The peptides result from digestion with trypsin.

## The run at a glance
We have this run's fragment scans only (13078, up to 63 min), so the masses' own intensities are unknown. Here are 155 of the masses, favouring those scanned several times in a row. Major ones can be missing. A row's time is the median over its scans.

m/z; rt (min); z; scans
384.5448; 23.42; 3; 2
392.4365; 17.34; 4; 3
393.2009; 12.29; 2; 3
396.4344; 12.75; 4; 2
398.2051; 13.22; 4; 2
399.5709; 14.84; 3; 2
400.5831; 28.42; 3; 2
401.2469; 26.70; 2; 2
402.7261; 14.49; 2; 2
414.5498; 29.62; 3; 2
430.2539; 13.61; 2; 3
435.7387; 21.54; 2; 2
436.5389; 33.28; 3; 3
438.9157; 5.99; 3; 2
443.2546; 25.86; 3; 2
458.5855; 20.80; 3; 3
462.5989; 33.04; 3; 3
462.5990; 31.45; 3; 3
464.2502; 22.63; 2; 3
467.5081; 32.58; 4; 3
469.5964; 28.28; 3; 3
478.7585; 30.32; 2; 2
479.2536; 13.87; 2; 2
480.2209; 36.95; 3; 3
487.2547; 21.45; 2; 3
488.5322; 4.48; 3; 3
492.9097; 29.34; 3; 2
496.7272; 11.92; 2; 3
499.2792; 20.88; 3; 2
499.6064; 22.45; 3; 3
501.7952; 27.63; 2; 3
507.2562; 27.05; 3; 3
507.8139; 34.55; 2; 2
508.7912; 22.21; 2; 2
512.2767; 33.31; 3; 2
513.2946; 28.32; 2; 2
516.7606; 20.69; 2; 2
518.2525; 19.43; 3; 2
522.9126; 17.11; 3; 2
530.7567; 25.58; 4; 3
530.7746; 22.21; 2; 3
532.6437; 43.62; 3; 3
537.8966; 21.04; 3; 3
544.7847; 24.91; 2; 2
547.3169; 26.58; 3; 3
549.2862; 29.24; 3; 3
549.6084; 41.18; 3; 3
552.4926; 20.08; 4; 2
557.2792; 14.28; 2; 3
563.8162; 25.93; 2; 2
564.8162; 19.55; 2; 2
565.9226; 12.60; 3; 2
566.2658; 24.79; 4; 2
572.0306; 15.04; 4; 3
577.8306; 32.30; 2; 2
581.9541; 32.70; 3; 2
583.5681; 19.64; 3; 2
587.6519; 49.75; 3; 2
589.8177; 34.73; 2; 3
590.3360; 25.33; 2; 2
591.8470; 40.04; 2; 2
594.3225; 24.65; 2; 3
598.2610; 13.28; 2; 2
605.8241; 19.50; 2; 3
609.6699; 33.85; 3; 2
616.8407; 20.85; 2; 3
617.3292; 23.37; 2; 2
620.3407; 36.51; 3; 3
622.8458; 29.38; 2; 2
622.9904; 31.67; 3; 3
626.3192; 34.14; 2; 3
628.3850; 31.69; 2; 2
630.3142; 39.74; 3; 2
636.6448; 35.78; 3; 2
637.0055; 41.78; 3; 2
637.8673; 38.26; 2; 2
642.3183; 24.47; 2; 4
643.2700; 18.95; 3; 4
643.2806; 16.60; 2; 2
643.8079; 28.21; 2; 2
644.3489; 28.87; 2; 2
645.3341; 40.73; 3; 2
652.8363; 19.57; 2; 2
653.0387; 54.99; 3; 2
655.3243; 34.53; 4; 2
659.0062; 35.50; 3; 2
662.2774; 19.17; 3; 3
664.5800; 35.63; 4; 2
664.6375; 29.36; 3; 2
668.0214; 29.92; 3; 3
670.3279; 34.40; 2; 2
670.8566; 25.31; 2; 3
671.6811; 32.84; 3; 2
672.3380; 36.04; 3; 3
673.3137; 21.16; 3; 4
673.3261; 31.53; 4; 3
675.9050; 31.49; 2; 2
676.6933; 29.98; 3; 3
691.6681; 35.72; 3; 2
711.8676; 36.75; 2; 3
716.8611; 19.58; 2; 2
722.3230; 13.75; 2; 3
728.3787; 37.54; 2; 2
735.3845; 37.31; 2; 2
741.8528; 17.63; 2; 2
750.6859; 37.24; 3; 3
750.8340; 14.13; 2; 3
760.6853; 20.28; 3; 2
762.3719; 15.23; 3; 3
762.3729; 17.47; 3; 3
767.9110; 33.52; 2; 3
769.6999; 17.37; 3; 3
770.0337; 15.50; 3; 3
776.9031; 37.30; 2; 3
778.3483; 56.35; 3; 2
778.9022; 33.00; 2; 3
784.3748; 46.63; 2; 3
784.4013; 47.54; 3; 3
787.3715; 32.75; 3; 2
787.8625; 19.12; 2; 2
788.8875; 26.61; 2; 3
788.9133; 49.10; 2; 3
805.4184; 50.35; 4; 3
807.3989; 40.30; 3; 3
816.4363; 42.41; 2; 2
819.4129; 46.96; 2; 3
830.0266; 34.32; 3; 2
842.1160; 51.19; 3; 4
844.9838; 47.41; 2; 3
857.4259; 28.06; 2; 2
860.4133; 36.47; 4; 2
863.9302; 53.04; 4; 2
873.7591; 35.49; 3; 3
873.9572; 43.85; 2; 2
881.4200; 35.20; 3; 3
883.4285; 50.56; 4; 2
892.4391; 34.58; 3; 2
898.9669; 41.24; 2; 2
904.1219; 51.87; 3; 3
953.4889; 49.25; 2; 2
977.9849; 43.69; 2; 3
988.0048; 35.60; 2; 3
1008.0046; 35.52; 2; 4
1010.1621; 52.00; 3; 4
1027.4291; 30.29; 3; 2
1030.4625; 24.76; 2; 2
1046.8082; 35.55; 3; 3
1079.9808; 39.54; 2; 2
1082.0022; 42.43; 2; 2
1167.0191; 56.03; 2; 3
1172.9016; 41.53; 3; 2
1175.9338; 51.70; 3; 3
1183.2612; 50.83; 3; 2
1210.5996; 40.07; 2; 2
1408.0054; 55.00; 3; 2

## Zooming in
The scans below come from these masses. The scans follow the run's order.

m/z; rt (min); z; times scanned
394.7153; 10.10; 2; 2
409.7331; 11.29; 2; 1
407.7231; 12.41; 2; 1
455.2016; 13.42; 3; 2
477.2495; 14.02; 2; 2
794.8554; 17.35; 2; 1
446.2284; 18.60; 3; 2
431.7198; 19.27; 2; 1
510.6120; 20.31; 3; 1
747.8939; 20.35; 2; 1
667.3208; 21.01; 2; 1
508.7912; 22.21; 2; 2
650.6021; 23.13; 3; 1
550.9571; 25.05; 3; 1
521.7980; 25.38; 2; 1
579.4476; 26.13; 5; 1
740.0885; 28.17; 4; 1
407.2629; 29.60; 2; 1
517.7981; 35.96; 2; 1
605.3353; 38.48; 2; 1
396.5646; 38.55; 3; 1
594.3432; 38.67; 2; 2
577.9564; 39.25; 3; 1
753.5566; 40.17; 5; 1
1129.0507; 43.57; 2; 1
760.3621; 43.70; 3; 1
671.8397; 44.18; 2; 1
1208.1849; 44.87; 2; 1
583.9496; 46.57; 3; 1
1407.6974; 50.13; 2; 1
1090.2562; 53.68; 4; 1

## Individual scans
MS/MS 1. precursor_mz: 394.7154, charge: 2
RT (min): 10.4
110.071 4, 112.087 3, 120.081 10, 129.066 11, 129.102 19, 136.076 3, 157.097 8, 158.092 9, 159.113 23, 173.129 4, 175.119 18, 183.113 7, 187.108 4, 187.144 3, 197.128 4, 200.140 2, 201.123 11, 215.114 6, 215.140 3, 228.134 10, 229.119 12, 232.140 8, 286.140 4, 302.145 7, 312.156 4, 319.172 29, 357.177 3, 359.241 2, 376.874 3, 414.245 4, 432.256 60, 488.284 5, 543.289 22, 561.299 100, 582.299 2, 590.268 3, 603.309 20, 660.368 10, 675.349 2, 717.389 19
Peak identities: {"y1 +R": 175.12, "y2 +G": 232.14, "y3 +S": 319.17, "y4 +L": 432.26, "y5 +E": 561.30, "y6 +V": 660.37, "y7 +G": 717.39, "b2 +AG": 129.07, "b3 +V": 228.13, "b4 +E": 357.18, "y1-NH3": 158.09, "y2-NH3": 215.11, "y3-NH3": 302.15, "y4-H2O": 414.25, "y5-H2O": 543.29, "a3": 200.14, "internal GV-CO": 129.10, "internal GV": 157.10, "internal LS-CO": 173.13, "internal LS-H2O": 183.11, "internal LS": 201.12, "internal VE": 229.12, "internal GVE": 286.14, "imm. R-NH3": 112.09}
Candidate: AGVELSGR
Estimated confidence: 0.99
Other candidates: none close

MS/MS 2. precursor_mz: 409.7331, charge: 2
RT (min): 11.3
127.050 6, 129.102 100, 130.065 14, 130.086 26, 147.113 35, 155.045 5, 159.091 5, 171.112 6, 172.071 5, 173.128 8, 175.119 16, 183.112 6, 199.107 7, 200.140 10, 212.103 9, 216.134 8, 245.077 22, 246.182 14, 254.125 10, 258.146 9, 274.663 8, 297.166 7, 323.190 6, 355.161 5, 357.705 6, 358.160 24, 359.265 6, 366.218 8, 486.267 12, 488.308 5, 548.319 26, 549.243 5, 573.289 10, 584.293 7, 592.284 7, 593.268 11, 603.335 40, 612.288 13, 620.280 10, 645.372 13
Peak identities: {"y1 +K": 147.11, "y2 +V": 246.18, "y3 +L": 359.27, "y4 +E": 488.31, "y5 +D": 603.34, "y6^2 +K": 366.22, "b2 +SK": 216.13, "b5 +DEL": 573.29, "y1-H2O": 129.10, "y1-NH3": 130.09, "y6-NH3^2": 357.71, "b2-NH3": 199.11, "internal DEL": 358.16}
Candidate: SKDELVK
Estimated confidence: 0.99
Other candidates: none close

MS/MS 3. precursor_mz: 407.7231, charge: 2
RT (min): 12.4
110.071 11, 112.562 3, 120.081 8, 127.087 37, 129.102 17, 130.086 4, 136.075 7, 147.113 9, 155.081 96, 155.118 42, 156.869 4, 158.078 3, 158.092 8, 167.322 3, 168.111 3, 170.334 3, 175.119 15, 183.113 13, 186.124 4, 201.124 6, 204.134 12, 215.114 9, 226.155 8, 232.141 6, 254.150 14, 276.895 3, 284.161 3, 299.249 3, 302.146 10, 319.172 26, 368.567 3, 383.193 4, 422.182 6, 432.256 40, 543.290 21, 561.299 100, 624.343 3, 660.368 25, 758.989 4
Relative to scan 1, this peptide measures about 26.02 Da heavier. Recurring here: that scan's y1, y2, y3, y4, y5 and y6. Shifted by that mass: that scan's b2 to 155.08, b3 to 254.15, b4 to 383.19.
Peak identities: {"y1 +R": 175.12, "y2 +G": 232.14, "y3 +S": 319.17, "y4 +L": 432.26, "y5 +E": 561.30, "y6 +V": 660.37, "b2 +[+26.0157]-AG": 155.08, "b3 +V": 254.15, "b4 +E": 383.19, "y1-NH3": 158.09, "y2-NH3": 215.11, "y3-NH3": 302.15, "y5-H2O": 543.29, "a2": 127.09, "a3": 226.16, "internal LS-H2O": 183.11, "internal LS": 201.12}
Candidate: [+26.0157]-AGVELSGR
Estimated confidence: 0.90
Other candidates: none close

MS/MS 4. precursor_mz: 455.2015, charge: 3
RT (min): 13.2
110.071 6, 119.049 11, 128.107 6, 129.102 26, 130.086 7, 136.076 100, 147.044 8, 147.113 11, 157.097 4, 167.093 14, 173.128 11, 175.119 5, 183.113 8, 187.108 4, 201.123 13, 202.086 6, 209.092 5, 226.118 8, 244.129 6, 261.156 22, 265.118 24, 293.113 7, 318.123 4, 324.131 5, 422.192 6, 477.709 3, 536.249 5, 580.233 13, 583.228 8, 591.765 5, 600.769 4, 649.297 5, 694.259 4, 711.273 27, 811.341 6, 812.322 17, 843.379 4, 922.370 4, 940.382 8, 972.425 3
Peak identities: {"y1 +K": 147.11, "y2 +N": 261.16, "y5 +C[+57.0215]LD": 649.30, "y6 +H[+57.0215]": 843.38, "y6^2": 422.19, "y7 +E": 972.43, "y8^2 +V": 536.25, "y9^2 +E": 600.77, "b2 +YE": 293.11, "y1-H2O": 129.10, "y1-NH3": 130.09, "y2-NH3": 244.13, "y7-H2O^2": 477.71, "y9-H2O^2": 591.77, "a2": 265.12, "internal EH[+57.0215]": 324.13, "internal VEH[+57.0215]C[+57.0215]": 583.23, "imm. H": 110.07, "imm. Y": 136.08}
Candidate: YEVEH[+57.0215]C[+57.0215]LDNK
Estimated confidence: 0.75
Other candidates: none close

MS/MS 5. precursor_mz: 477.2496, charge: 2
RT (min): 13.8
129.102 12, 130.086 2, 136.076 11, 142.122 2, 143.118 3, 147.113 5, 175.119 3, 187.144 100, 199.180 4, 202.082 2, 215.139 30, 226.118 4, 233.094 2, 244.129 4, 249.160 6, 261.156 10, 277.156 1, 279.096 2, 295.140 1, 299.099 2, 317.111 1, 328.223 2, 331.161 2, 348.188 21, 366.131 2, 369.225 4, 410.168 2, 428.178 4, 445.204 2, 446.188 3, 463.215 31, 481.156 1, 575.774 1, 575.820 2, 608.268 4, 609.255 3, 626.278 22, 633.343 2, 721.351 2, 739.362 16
Peak identities: {"y1 +K": 147.11, "y2 +N": 261.16, "y3 +S": 348.19, "y4 +N[+0.9840]": 463.22, "y5 +Y": 626.28, "y6 +I": 739.36, "b2 +TL": 215.14, "b3 +I": 328.22, "y1-H2O": 129.10, "y1-NH3": 130.09, "y2-NH3": 244.13, "y3-NH3": 331.16, "y4-H2O": 445.20, "y4-NH3": 446.19, "y5-H2O": 608.27, "y5-NH3": 609.26, "y6-H2O": 721.35, "a2": 187.14, "internal SN": 202.08, "internal IY-CO": 249.16, "internal IY": 277.16, "internal YN[+0.9840]": 279.10, "internal N[+0.9840]SN-H2O": 299.10, "internal N[+0.9840]SN": 317.11, "internal YN[+0.9840]S": 366.13, "imm. Y": 136.08}
Candidate: TLIYN[+0.9840]SNK
Estimated confidence: 0.99
Other candidates: none close

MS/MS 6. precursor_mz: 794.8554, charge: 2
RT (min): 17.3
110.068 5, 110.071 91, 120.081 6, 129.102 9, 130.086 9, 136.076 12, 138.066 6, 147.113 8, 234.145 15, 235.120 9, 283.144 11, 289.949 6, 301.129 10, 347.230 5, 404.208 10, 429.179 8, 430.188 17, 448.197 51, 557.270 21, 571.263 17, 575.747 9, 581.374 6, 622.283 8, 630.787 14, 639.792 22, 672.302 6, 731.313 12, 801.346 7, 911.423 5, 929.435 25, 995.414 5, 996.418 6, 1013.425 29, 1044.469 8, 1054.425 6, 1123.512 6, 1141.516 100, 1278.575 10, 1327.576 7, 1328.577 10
Peak identities: {"y1 +K": 147.11, "y2 +S": 234.15, "y3 +L": 347.23, "y6 +D[+21.9819]GM": 672.30, "y7 +E": 801.35, "y8 +K": 929.44, "y9 +D": 1044.47, "y10 +P": 1141.52, "y10^2": 571.26, "y11 +H": 1278.58, "y11^2": 639.79, "b3 +FYH": 448.20, "b8": 1054.43, "y1-H2O": 129.10, "y1-NH3": 130.09, "y8-H2O": 911.42, "y10-H2O": 1123.51, "y11-H2O^2": 630.79, "b3-H2O": 430.19, "a2": 283.14, "internal HP": 235.12, "internal YH": 301.13, "imm. H": 110.07, "imm. F": 120.08, "imm. Y": 136.08}
Candidate: FYHPDKEDGMLSK, carrying a sodium ion in place of a proton (+21.982 Da) at an undetermined site
Estimated confidence: 0.90
Other candidates: none close

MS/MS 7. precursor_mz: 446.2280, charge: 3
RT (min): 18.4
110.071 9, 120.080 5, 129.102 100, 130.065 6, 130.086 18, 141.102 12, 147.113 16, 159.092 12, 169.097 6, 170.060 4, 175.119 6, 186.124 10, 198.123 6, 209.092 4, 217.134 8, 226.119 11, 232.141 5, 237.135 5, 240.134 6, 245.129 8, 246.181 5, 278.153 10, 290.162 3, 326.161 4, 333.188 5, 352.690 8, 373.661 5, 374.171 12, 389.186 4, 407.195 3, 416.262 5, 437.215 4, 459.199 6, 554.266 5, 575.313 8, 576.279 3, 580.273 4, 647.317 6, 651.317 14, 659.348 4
Peak identities: {"y1 +K": 147.11, "y2 +M": 278.15, "y3 +E": 407.20, "y4 +F": 554.27, "y5 +P": 651.32, "y5^2": 326.16, "y8^2 +WEK[+57.0215]": 576.28, "b2 +GK": 186.12, "y1-H2O": 129.10, "y1-NH3": 130.09, "y3-H2O": 389.19, "b2-NH3": 169.10, "internal PFE": 374.17, "imm. F": 120.08, "imm. W": 159.09}
Candidate: GKWEK[+57.0215]PFEMK
Estimated confidence: 0.40
Other candidates: GKWE[+57.0215]KPFEMK (0.30)
The peaks do not settle the modification site.

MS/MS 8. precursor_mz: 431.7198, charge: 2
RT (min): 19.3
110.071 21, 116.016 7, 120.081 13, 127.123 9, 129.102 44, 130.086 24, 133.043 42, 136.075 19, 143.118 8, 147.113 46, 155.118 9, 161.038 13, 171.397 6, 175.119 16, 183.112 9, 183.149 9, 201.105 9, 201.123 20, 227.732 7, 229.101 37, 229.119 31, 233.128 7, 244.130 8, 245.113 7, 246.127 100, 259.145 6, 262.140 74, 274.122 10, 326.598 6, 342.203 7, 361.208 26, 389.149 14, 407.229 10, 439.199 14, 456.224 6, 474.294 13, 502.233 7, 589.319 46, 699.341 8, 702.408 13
Peak identities: {"y1 +K": 147.11, "y2 +D": 262.14, "y3 +V": 361.21, "y4 +L": 474.29, "y5 +D": 589.32, "y6 +L": 702.41, "b2 +C[+57.0215]L": 274.12, "b3 +D": 389.15, "b4 +L": 502.23, "y1-H2O": 129.10, "y1-NH3": 130.09, "y2-H2O": 244.13, "y2-NH3": 245.11, "a1": 133.04, "a2": 246.13, "internal LD-CO": 201.12, "internal LD": 229.12, "internal LDL": 342.20}
Candidate: C[+57.0215]LDLVDK
Estimated confidence: 0.99
Other candidates: none close

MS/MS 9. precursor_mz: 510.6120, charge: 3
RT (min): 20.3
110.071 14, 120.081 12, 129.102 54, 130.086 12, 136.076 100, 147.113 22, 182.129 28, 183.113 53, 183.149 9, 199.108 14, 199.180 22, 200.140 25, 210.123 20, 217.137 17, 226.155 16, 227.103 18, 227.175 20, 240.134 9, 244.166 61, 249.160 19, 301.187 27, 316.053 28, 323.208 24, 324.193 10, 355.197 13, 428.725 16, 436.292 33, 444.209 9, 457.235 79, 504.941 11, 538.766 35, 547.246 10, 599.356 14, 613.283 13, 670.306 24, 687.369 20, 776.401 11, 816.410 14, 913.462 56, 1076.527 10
Peak identities: {"y1 +K": 147.11, "y2 +P": 244.17, "y5 +K[+57.0215]EE": 687.37, "y6 +E": 816.41, "y7 +P": 913.46, "y7^2": 457.24, "y8 +Y": 1076.53, "y8^2": 538.77, "y1-H2O": 129.10, "y1-NH3": 130.09, "y2-H2O": 226.16, "y3-H2O": 355.20, "b2-H2O": 210.12, "b3-H2O": 323.21, "b3-NH3": 324.19, "b4-H2O": 436.29, "b5-H2O": 599.36, "a2": 200.14, "precursor-NH3^3": 504.94, "internal PE-CO": 199.11, "internal LL-CO": 199.18, "internal PE": 227.10, "internal LL": 227.18, "internal EK[+57.0215]E": 444.21, "internal PEK[+57.0215]EE": 670.31, "imm. Y": 136.08}
Candidate: QVLLYPEK[+57.0215]EEPK
Estimated confidence: 0.35
Other candidates: QVLLYPEKE[+57.0215]EPK (0.30); QVLLYPEKEE[+57.0215]PK (0.05)
The peaks do not settle the modification site.

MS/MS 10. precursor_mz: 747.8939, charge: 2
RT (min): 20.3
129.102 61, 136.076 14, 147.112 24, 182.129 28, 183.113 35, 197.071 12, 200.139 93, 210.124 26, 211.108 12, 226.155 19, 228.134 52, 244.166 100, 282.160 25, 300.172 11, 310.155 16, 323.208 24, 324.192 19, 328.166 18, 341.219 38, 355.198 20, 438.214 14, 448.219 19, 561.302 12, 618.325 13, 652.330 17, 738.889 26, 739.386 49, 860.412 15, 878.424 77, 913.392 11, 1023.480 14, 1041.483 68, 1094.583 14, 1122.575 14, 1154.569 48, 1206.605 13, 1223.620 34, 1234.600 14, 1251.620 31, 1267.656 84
Peak identities: {"y1 +K": 147.11, "y2 +P": 244.17, "y7": 878.42, "y8 +Y": 1041.48, "y9 +L": 1154.57, "y10 +L": 1267.66, "b2 +QV": 228.13, "b3 +L": 341.22, "b9": 1122.58, "b10 +E": 1251.62, "y1-H2O": 129.10, "y2-H2O": 226.16, "y3-H2O": 355.20, "y7-H2O": 860.41, "y8-H2O": 1023.48, "b2-H2O": 210.12, "b2-NH3": 211.11, "b3-H2O": 323.21, "b3-NH3": 324.19, "b10-NH3": 1234.60, "a2": 200.14, "a9": 1094.58, "a10": 1223.62, "precursor-H2O^2": 738.89, "precursor-NH3^2": 739.39, "imm. Y": 136.08}
Candidate: QVLLYPEKEEPK with a sodium ion in place of a proton (+21.982 Da); the site is not settled
Estimated confidence: 0.90
Other candidates: none close

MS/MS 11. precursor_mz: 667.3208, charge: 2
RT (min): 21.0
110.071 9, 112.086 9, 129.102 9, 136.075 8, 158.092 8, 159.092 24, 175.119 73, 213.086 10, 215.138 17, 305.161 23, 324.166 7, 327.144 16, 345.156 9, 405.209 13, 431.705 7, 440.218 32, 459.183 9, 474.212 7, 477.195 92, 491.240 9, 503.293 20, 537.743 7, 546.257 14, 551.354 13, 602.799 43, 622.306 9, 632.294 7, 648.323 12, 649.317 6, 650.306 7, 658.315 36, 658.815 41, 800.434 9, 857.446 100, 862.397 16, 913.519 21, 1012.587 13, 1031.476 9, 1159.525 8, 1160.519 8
Peak identities: -
Candidate: no reliable match

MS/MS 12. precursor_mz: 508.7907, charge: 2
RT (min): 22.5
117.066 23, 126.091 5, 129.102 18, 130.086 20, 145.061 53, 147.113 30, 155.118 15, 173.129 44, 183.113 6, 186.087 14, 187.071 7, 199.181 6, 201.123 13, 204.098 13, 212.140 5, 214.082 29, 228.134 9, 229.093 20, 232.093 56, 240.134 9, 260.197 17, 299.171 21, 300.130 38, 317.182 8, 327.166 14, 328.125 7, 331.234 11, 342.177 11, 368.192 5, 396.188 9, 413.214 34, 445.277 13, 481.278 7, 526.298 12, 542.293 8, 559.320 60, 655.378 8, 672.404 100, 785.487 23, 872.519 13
Peak identities: {"y1 +K": 147.11, "y2 +I": 260.20, "y3 +A": 331.23, "y4 +N": 445.28, "y5 +N": 559.32, "y6 +L": 672.40, "y7 +L": 785.49, "y8 +S": 872.52, "b2 +SG": 145.06, "b3 +S": 232.09, "y1-H2O": 129.10, "y1-NH3": 130.09, "y5-NH3": 542.29, "y6-NH3": 655.38, "b3-H2O": 214.08, "b4-H2O": 327.17, "a2": 117.07, "a3": 204.10, "internal SL-CO": 173.13, "internal SL-H2O": 183.11, "internal NA": 186.09, "internal SL": 201.12, "internal LN": 228.13, "internal NN": 229.09, "internal NAI": 299.17, "internal NNA": 300.13, "internal LNN": 342.18, "internal LNNA": 413.21}
Candidate: SGSLLNNAIK
Estimated confidence: 0.99
Other candidates: none close

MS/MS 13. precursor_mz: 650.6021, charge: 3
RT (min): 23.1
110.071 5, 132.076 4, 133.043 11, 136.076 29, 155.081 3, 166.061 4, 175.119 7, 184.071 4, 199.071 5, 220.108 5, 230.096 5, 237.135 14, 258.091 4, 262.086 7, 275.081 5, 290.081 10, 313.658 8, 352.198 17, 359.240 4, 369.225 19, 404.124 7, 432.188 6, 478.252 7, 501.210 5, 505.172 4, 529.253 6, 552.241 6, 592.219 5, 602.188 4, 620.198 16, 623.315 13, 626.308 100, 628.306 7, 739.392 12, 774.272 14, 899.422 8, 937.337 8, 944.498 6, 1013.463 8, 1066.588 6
Peak identities: {"y1 +R": 175.12, "y3 +PP": 369.23, "y4 +C[+57.0215]": 529.25, "y5 +P": 626.31, "y5^2": 313.66, "y6 +L": 739.39, "y7 +C[+57.0215]": 899.42, "y8 +N": 1013.46, "b2 +C[+57.0215]E": 290.08, "b3 +N": 404.12, "b4 +T": 505.17, "b5 +D": 620.20, "b7 +PG": 774.27, "b8 +Y": 937.34, "y3-NH3": 352.20, "b5-H2O": 602.19, "a1": 133.04, "a2": 262.09, "internal PG": 155.08, "internal PC[+57.0215]-CO": 230.10, "internal PC[+57.0215]": 258.09, "internal NC[+57.0215]": 275.08, "internal PGYN": 432.19, "internal PGYNC[+57.0215]": 592.22, "imm. Y": 136.08}
Candidate: C[+57.0215]ENTDPGYNC[+57.0215]LPC[+57.0215]PPR
Estimated confidence: 0.99
Other candidates: none close

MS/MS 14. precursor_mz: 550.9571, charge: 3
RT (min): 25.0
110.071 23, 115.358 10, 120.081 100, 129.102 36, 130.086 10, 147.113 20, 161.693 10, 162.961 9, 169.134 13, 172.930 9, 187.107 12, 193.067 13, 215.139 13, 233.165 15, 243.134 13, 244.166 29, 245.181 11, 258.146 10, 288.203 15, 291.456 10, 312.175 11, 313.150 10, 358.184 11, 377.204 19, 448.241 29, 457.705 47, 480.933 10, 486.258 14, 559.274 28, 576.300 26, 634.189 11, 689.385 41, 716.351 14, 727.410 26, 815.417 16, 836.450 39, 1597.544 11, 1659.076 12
Peak identities: {"y1 +K": 147.11, "y3 +TE": 377.20, "y4 +A": 448.24, "y5 +Q": 576.30, "y6 +L": 689.39, "y7 +F": 836.45, "b2 +LE": 243.13, "b4 +KD": 486.26, "b6 +ET": 716.35, "b7 +V": 815.42, "y1-H2O": 129.10, "y1-NH3": 130.09, "y2-H2O": 258.15, "y5-NH3": 559.27, "a2": 215.14, "imm. F": 120.08}
Candidate: LEKDETVFLQATEK
Estimated confidence: 0.99
Other candidates: none close

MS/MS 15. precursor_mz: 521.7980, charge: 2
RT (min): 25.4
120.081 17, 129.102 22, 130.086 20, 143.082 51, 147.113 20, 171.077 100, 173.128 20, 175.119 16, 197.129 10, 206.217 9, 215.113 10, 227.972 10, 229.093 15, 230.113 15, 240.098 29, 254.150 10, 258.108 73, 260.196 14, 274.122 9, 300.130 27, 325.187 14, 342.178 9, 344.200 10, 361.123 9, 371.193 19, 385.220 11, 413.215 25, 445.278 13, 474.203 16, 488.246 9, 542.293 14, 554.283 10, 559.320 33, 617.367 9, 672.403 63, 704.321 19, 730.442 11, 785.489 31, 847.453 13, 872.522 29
Compared with scan 12, the neutral mass is about 26.01 Da heavier. The peaks in common include scan 12's y1, y2, y4, y5, y6, y7 and y8. Shifted by that mass: that scan's b2 to 171.08, b3 to 258.11.
Peak identities: {"y1 +K": 147.11, "y2 +I": 260.20, "y4 +NA": 445.28, "y5 +N": 559.32, "y6 +L": 672.40, "y7 +L": 785.49, "y8 +S": 872.52, "b2 +[+26.0157]-SG": 171.08, "b3 +S": 258.11, "b4 +L": 371.19, "y1-H2O": 129.10, "y1-NH3": 130.09, "y5-NH3": 542.29, "b3-H2O": 240.10, "a2": 143.08, "a3": 230.11, "internal NN": 229.09, "internal NNA": 300.13, "internal LNN": 342.18, "internal LNNA": 413.22}
Candidate: [+26.0157]-SGSLLNNAIK
Estimated confidence: 0.85
Other candidates: none close

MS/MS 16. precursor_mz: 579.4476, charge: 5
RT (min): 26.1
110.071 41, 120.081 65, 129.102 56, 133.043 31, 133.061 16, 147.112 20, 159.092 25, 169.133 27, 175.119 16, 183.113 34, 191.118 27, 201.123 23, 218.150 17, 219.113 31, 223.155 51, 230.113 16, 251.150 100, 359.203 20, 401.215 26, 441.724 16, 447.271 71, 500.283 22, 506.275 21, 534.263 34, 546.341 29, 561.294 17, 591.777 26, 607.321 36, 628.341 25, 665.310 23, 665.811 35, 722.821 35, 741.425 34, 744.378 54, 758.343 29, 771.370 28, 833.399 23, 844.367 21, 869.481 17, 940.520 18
Peak identities: {"y1 +R": 175.12, "y3 +PS": 359.20, "y4 +F": 506.28, "y5 +T": 607.32, "y6 +H": 744.38, "y8^2 +WH": 534.26, "y9^2 +D": 591.78, "y10^2 +F": 665.31, "y11^2 +D": 722.82, "y12^2 +A": 758.34, "y14^2 +GD": 844.37, "a2": 201.12, "imm. H": 110.07, "imm. F": 120.08, "imm. C(cam)": 133.04, "imm. W": 159.09, "y10^2 isotope": 665.81}
Candidate: EVVKSEDGSDC[+57.0215]GDADFDWHHTFPSR
Estimated confidence: 0.90
Other candidates: none close
Probable second peptide in the scan: AFAQLQVPER/2 at m/z 579.82, with b2 219.11, y3 401.22, y4 500.28, y5 628.34, y6 741.43, y7 869.48, y8 940.52

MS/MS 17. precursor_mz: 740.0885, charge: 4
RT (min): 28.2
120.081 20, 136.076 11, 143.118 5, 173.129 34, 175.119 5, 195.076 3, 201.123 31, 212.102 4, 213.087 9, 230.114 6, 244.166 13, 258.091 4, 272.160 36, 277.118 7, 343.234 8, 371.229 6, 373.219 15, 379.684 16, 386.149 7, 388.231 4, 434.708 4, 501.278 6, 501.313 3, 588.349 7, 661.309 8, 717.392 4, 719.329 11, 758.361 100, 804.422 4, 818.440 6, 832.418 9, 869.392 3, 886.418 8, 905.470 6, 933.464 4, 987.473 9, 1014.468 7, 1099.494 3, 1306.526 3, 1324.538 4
Peak identities: {"y1 +R": 175.12, "y3 +PT": 373.22, "y4 +Q": 501.28, "y5 +C[+57.0215]": 661.31, "y6 +P": 758.36, "y6^2": 379.68, "y7 +Q": 886.42, "y8 +T": 987.47, "y15^2": 869.39, "b2 +SI": 201.12, "b3 +A": 272.16, "b4 +V": 371.23, "y7-H2O^2": 434.71, "a2": 173.13, "a3": 244.17, "a4": 343.23, "internal TQ-H2O": 212.10, "internal TQ": 230.11, "internal PC[+57.0215]": 258.09, "internal FE": 277.12, "internal QPC[+57.0215]": 386.15, "imm. F": 120.08, "imm. Y": 136.08}
Candidate: SIAVYGQYGGHSC[+57.0215]VGSAFETQPC[+57.0215]QPTR
Estimated confidence: 0.90
Other candidates: none close

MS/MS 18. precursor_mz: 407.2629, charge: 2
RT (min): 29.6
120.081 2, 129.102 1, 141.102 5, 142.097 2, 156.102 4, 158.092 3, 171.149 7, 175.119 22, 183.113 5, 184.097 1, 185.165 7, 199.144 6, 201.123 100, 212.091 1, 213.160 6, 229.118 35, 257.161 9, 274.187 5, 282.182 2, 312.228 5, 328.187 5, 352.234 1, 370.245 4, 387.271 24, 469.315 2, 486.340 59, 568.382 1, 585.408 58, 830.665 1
Peak identities: {"y1 +R": 175.12, "y2 +V": 274.19, "y3 +L": 387.27, "y4 +V": 486.34, "y5 +V": 585.41, "b2 +DL": 229.12, "b3 +V": 328.19, "y1-NH3": 158.09, "y2-NH3": 257.16, "y3-NH3": 370.25, "y4-NH3": 469.32, "y5-NH3": 568.38, "a2": 201.12, "internal VV-CO": 171.15, "internal LV-CO": 185.17, "internal VV": 199.14, "internal LV": 213.16, "internal LVV": 312.23}
Candidate: DLVVLVR
Estimated confidence: 0.99
Other candidates: none close

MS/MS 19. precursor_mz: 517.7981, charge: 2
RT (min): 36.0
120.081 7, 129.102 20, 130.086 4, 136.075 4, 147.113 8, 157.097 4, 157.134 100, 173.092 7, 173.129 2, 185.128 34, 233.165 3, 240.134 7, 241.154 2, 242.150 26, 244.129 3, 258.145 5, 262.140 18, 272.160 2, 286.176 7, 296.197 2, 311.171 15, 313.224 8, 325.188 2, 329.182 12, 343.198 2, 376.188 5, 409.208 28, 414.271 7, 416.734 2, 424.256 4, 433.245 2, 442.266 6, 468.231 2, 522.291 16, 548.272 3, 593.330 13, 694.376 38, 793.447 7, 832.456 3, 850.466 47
Peak identities: {"y1 +K": 147.11, "y2 +D": 262.14, "y3 +F": 409.21, "y4 +L": 522.29, "y5 +A": 593.33, "y6 +T": 694.38, "y7 +V": 793.45, "y8 +G": 850.47, "b2 +AL": 185.13, "b3 +G": 242.15, "b5 +VT": 442.27, "y1-H2O": 129.10, "y1-NH3": 130.09, "y2-H2O": 244.13, "y8-H2O": 832.46, "y8-H2O^2": 416.73, "b5-H2O": 424.26, "a2": 157.13, "a5": 414.27, "internal GV": 157.10, "internal TA": 173.09, "internal GVT-H2O": 240.13, "internal GVT": 258.15, "internal VTA": 272.16, "internal TAL": 286.18, "internal GVTA": 329.18, "internal LFD": 376.19, "internal TALF": 433.25, "imm. F": 120.08}
Candidate: ALGVTALFDK
Estimated confidence: 0.99
Other candidates: none close

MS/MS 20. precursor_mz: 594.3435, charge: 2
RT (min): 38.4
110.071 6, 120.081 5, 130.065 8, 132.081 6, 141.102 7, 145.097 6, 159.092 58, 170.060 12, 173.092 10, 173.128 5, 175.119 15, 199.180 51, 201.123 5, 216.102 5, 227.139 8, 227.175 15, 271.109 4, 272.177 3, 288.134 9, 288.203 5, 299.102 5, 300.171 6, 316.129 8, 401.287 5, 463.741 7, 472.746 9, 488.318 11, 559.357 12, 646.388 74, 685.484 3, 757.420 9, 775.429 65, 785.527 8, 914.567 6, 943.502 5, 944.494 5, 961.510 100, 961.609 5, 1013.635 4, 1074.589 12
Peak identities: {"y1 +R": 175.12, "y2 +L": 288.20, "y3 +L": 401.29, "y4 +S": 488.32, "y5 +A": 559.36, "y6 +S": 646.39, "y7 +E": 775.43, "y8 +W": 961.51, "y9 +L": 1074.59, "b2 +IL": 227.18, "y7-H2O": 757.42, "y8-H2O": 943.50, "y8-NH3^2": 472.75, "a2": 199.18, "internal SL-CO": 173.13, "internal SL": 201.12, "internal LW-CO": 272.18, "internal WE-CO": 288.13, "internal LW": 300.17, "internal WE": 316.13, "imm. W": 159.09}
Candidate: ILWESASLLR
Estimated confidence: 0.99
Other candidates: none close

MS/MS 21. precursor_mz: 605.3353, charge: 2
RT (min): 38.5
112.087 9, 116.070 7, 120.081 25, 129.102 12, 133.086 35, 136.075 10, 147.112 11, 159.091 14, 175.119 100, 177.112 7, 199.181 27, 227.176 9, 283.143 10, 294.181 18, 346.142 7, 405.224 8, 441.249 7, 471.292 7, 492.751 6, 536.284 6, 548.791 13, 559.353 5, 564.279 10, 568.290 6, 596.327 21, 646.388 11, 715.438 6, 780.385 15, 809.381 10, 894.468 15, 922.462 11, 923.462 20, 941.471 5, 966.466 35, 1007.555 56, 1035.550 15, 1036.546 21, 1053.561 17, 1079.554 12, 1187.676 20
Relative to scan 20, the neutral mass is about 21.98 Da heavier. Recurring here: scan 20's b2, y1, y5 and y6.
Peak identities: {"y1 +R": 175.12, "y5": 559.35, "y6 +S": 646.39, "y9^2 +LWE[+21.9819]": 548.79, "b2 +IL": 227.18, "b4 +WE[+21.9819]": 564.28, "b7 +SAS": 809.38, "b8 +L": 922.46, "b9 +L": 1035.55, "y4-NH3": 471.29, "y7-NH3": 780.39, "y8-NH3": 966.47, "y9-NH3": 1079.55, "a2": 199.18, "a4": 536.28, "a8": 894.47, "a9": 1007.56, "precursor-H2O^2": 596.33, "imm. R-NH3": 112.09, "imm. W": 159.09}
Candidate: ILWESASLLR plus a sodium ion in place of a proton (+21.982 Da), site not determined
Estimated confidence: 0.90
Other candidates: none close

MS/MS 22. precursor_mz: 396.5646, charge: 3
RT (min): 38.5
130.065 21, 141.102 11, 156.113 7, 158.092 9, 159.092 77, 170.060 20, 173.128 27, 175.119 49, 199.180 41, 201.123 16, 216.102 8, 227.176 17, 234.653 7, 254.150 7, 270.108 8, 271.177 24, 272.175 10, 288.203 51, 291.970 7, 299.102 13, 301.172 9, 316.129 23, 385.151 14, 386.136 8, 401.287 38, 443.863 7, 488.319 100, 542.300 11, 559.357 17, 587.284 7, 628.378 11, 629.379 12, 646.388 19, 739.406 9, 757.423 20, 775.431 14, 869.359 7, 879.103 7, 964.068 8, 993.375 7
The same neutral mass as scan 20, at another charge and at about the same time. Shared peaks include scan 20's b2, y1, y2, y3, y4, y5, y6 and y7.
Peak identities: {"y1 +R": 175.12, "y2 +L": 288.20, "y3 +L": 401.29, "y4 +S": 488.32, "y5 +A": 559.36, "y6 +S": 646.39, "y7 +E": 775.43, "b2 +IL": 227.18, "b4 +WE": 542.30, "y1-NH3": 158.09, "y2-NH3": 271.18, "y6-H2O": 628.38, "y7-H2O": 757.42, "a2": 199.18, "internal SL-CO": 173.13, "internal SL": 201.12, "internal WE": 316.13, "imm. W": 159.09}
Candidate: ILWESASLLR
Estimated confidence: 0.99
Other candidates: none close

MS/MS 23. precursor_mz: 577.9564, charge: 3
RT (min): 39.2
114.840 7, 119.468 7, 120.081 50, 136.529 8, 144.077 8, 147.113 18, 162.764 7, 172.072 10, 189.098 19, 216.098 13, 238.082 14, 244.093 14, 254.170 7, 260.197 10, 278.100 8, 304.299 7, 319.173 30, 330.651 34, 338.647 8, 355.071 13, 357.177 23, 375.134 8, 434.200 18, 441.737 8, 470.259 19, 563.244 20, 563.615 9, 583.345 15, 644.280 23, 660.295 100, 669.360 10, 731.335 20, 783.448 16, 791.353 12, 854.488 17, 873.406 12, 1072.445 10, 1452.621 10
Peak identities: {"y3 +SGR": 319.17, "y4 +D": 434.20, "y5 +E": 563.24, "y6 +P": 660.30, "y6^2": 330.65, "y7 +A": 731.34, "y9 +AA": 873.41, "b2 +NE": 244.09, "b3 +L": 357.18, "b4 +L": 470.26, "b5 +L": 583.35, "a2": 216.10, "imm. F": 120.08}
Candidate: NELLLFEAAAPEDSGR
Estimated confidence: 0.99
Other candidates: none close

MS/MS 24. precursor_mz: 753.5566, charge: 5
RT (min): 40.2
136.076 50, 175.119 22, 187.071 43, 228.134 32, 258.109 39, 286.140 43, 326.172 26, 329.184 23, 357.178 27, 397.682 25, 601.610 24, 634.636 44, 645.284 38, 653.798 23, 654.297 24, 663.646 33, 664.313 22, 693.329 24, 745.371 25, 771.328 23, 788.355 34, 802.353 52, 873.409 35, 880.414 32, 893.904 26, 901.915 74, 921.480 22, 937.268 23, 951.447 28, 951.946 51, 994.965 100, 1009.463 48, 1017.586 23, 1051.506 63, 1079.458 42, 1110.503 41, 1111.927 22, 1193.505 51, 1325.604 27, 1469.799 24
Peak identities: {"y1 +R": 175.12, "y6^2": 397.68, "y10": 1110.50, "y14^2": 788.36, "y16^2 +GI": 873.41, "y17^2 +G": 901.92, "y17^3": 601.61, "y18^2 +V": 951.45, "y18^3": 634.64, "y19^2 +S": 994.97, "y19^3": 663.65, "y20^2 +I": 1051.51, "b7": 802.35, "b9 +YN": 1079.46, "b10 +N": 1193.51, "b11^2 +L": 653.80, "b11-NH3^2": 645.28, "internal AD": 187.07, "internal NL": 228.13, "internal ADA": 258.11, "internal DAV": 286.14, "internal ADAV": 357.18, "imm. Y": 136.08, "b11^2 isotope": 654.30, "y18^2 isotope": 951.95}
Candidate: GMVRDENYNNLADAVISVGGINHDVTSGAHGDYFR
Estimated confidence: 0.90
Other candidates: none close

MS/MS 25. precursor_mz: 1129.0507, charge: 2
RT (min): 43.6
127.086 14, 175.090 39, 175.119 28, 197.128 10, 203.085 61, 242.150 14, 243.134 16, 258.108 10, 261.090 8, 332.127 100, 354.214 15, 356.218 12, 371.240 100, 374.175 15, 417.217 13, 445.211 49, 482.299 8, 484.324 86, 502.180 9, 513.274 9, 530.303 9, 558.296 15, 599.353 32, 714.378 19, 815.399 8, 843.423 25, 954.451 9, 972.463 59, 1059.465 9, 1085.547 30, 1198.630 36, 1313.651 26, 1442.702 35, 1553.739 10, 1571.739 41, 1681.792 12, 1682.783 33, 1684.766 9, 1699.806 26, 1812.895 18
Peak identities: {"y1 +R": 175.12, "y3 +PV": 371.24, "y4 +I": 484.32, "y5 +D": 599.35, "y6 +D": 714.38, "y7 +E": 843.42, "y8 +E": 972.46, "y9 +I": 1085.55, "y10 +L": 1198.63, "y11 +D": 1313.65, "y12 +E": 1442.70, "y13 +E": 1571.74, "y14 +Q": 1699.81, "y15 +L": 1812.90, "b2 +AM": 203.09, "b3 +E": 332.13, "b4 +L": 445.21, "b5 +L": 558.30, "b7 +QE": 815.40, "b9 +ED": 1059.47, "y3-NH3": 354.21, "y8-H2O": 954.45, "y13-H2O": 1553.74, "y14-H2O": 1681.79, "y14-NH3": 1682.78, "a2": 175.09, "a4": 417.22, "a5": 530.30, "internal PV": 197.13, "internal LQ": 242.15, "internal EL": 243.13, "internal QE": 258.11, "internal ME": 261.09, "internal ELL": 356.22, "internal MEL": 374.18, "internal QEED": 502.18}
Candidate: AMELLQEEDLIEEDDIPVR
Estimated confidence: 0.99
Other candidates: none close

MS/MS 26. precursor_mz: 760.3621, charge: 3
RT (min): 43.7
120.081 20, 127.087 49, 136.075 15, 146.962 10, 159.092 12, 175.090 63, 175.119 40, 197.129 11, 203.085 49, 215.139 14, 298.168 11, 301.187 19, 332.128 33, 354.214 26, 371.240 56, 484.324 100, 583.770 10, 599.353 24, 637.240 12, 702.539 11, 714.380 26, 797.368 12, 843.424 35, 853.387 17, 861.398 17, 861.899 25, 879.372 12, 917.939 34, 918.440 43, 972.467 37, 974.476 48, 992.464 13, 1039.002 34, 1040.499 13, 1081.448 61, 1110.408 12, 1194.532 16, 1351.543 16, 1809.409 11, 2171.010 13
Compared with scan 25, this peptide measures about 21.98 Da heavier. Shared peaks include that scan's b3, y1, y3, y4, y5, y6, y7 and y8. Moved by the same mass: that scan's b9 to 1081.45.
Peak identities: {"y1 +R": 175.12, "y3 +PV": 371.24, "y4 +I": 484.32, "y5 +D": 599.35, "y6 +D": 714.38, "y7 +E": 843.42, "y8 +E": 972.47, "y13^2": 797.37, "y14^2 +Q": 861.40, "y15^2 +L": 917.94, "y16^2 +L": 974.48, "y17^2 +E": 1039.00, "b2 +AM": 203.09, "b3 +E": 332.13, "b9": 1081.45, "b10 +L": 1194.53, "y3-NH3": 354.21, "a2": 175.09, "internal PV": 197.13, "y14^2 isotope": 861.90, "y15^2 isotope": 918.44}
Candidate: AMELLQEEDLIEEDDIPVR + a sodium ion in place of a proton (+21.982 Da) (site open)
Estimated confidence: 0.90
Other candidates: none close

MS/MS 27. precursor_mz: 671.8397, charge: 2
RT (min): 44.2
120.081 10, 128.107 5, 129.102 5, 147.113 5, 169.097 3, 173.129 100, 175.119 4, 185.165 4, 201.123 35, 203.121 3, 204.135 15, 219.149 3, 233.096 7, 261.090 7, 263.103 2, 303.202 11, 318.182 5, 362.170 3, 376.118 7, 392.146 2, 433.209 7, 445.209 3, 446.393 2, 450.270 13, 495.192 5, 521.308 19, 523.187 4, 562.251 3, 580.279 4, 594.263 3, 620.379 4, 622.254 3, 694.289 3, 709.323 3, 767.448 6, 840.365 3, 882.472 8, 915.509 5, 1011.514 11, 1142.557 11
Peak identities: -
Candidate: none found

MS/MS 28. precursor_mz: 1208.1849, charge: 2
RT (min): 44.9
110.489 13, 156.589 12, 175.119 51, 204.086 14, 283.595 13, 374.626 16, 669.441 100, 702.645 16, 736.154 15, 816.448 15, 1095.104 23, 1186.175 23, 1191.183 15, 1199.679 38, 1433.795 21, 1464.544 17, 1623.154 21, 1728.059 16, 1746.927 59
Peak identities: {"y1 +R": 175.12, "y6": 669.44, "y20^2": 1095.10, "b13": 1433.80, "b16 +TPD": 1746.93, "precursor-NH3^2": 1199.68}
Candidate: LLPVGQTVFITIETPDGIPVKR with a sodium ion in place of a proton (+21.982 Da) (unlocalised)
Estimated confidence: 0.35
Other candidates: none close

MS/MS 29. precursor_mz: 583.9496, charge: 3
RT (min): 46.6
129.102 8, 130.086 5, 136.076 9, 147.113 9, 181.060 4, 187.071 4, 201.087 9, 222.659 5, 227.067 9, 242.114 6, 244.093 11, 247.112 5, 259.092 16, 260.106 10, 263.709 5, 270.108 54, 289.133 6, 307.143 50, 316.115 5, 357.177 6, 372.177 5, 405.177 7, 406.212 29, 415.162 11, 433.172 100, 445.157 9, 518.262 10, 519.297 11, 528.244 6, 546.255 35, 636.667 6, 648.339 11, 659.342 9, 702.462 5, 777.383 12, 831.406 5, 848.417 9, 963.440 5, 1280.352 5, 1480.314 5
Peak identities: {"y1 +K": 147.11, "y2 +C[+57.0215]": 307.14, "y3 +V": 406.21, "y4 +I": 519.30, "y5 +E": 648.34, "y6 +E": 777.38, "y7 +A": 848.42, "y8 +D": 963.44, "b2 +[+26.0157]-EN": 270.11, "b3 +Y": 433.17, "b4 +L": 546.26, "b5 +I": 659.34, "y1-H2O": 129.10, "y1-NH3": 130.09, "y2-H2O": 289.13, "b3-H2O": 415.16, "b4-H2O": 528.24, "a2": 242.11, "a3": 405.18, "a4": 518.26, "internal DA": 187.07, "internal AE": 201.09, "internal QD": 244.09, "internal EE": 259.09, "internal VC[+57.0215]": 260.11, "internal DAE": 316.12, "internal IQD": 357.18, "internal EEI": 372.18, "internal DAEE": 445.16, "imm. Y": 136.08}
Candidate: [+26.0157]-ENYLIQDAEEIVC[+57.0215]K
Estimated confidence: 0.85
Other candidates: none close

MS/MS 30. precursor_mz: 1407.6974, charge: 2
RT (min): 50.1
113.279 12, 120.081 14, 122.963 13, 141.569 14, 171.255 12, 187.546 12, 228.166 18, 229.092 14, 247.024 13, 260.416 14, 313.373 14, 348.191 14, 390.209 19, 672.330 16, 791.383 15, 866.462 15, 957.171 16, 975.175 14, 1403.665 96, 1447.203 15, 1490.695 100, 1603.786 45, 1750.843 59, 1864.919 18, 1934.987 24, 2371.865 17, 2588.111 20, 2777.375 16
Peak identities: {"y4": 390.21, "y7 +SWQ": 791.38, "y13": 1403.67, "y14 +S": 1490.70, "y15 +L": 1603.79, "y16 +F": 1750.84, "y18 +AL": 1934.99, "a3": 348.19, "internal NN": 229.09, "imm. F": 120.08}
Candidate: IDFLNNYALFLSPSTQQASWQASGR
Estimated confidence: 0.90
Other candidates: none close

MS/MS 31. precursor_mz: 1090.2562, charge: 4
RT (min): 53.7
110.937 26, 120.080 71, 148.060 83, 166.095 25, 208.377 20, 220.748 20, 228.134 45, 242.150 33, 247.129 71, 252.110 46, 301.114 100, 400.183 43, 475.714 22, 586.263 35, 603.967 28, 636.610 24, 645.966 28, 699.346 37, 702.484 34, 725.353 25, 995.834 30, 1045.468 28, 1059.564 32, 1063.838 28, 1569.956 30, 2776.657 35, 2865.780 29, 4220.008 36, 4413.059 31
Peak identities: {"y1 +E": 148.06, "y2 +V": 247.13, "b3 +GDQ": 301.11, "b4 +V": 400.18, "b5 +W": 586.26, "b6 +L": 699.35, "b18^2": 1045.47, "internal QV": 228.13, "internal LQ": 242.15, "internal NH": 252.11, "imm. F": 120.08}
Candidate: GDQVWLQVYEGENHN[+0.9840]GVYADNVNDSTFTGFLLYHNIVE
Estimated confidence: 0.45
Other candidates: GDQVWLQVYEGEN[+0.9840]HNGVYADNVNDSTFTGFLLYHNIVE (0.10)

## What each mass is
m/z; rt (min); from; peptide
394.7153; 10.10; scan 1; AGVELSGR
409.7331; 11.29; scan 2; SKDELVK
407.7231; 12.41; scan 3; [+26.0157]-AGVELSGR
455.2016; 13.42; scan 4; YEVEH[+57.0215]C[+57.0215]LDNK (uncertain)
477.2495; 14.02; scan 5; TLIYN[+0.9840]SNK
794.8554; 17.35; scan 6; FYHPDKEDGMLSK plus a sodium ion in place of a proton (+21.982 Da), site not determined
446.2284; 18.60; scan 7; GKWEK[+57.0215]PFEMK (only a guess)
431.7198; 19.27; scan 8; C[+57.0215]LDLVDK
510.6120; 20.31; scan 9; QVLLYPEK[+57.0215]EEPK (only a guess)
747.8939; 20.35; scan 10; QVLLYPEKEEPK plus a sodium ion in place of a proton (+21.982 Da), site not determined
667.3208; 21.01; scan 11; no label
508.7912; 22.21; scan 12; SGSLLNNAIK
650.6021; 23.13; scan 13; C[+57.0215]ENTDPGYNC[+57.0215]LPC[+57.0215]PPR
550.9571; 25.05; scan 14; LEKDETVFLQATEK
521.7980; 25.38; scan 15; [+26.0157]-SGSLLNNAIK
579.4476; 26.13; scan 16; EVVKSEDGSDC[+57.0215]GDADFDWHHTFPSR
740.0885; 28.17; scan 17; SIAVYGQYGGHSC[+57.0215]VGSAFETQPC[+57.0215]QPTR
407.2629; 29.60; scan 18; DLVVLVR
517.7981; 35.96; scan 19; ALGVTALFDK
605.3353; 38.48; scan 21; ILWESASLLR plus a sodium ion in place of a proton (+21.982 Da), site not determined
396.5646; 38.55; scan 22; ILWESASLLR
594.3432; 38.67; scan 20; ILWESASLLR
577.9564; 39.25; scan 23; NELLLFEAAAPEDSGR
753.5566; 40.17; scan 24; GMVRDENYNNLADAVISVGGINHDVTSGAHGDYFR
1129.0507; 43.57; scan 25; AMELLQEEDLIEEDDIPVR
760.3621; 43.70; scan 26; AMELLQEEDLIEEDDIPVR with a sodium ion in place of a proton (+21.982 Da); the site is not settled
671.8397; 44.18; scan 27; no label
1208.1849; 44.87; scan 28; LLPVGQTVFITIETPDGIPVKR, carrying a sodium ion in place of a proton (+21.982 Da) at an undetermined site (only a guess)
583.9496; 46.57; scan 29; [+26.0157]-ENYLIQDAEEIVC[+57.0215]K
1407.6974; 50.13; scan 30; IDFLNNYALFLSPSTQQASWQASGR
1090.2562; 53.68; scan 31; GDQVWLQVYEGENHN[+0.9840]GVYADNVNDSTFTGFLLYHNIVE (only a guess)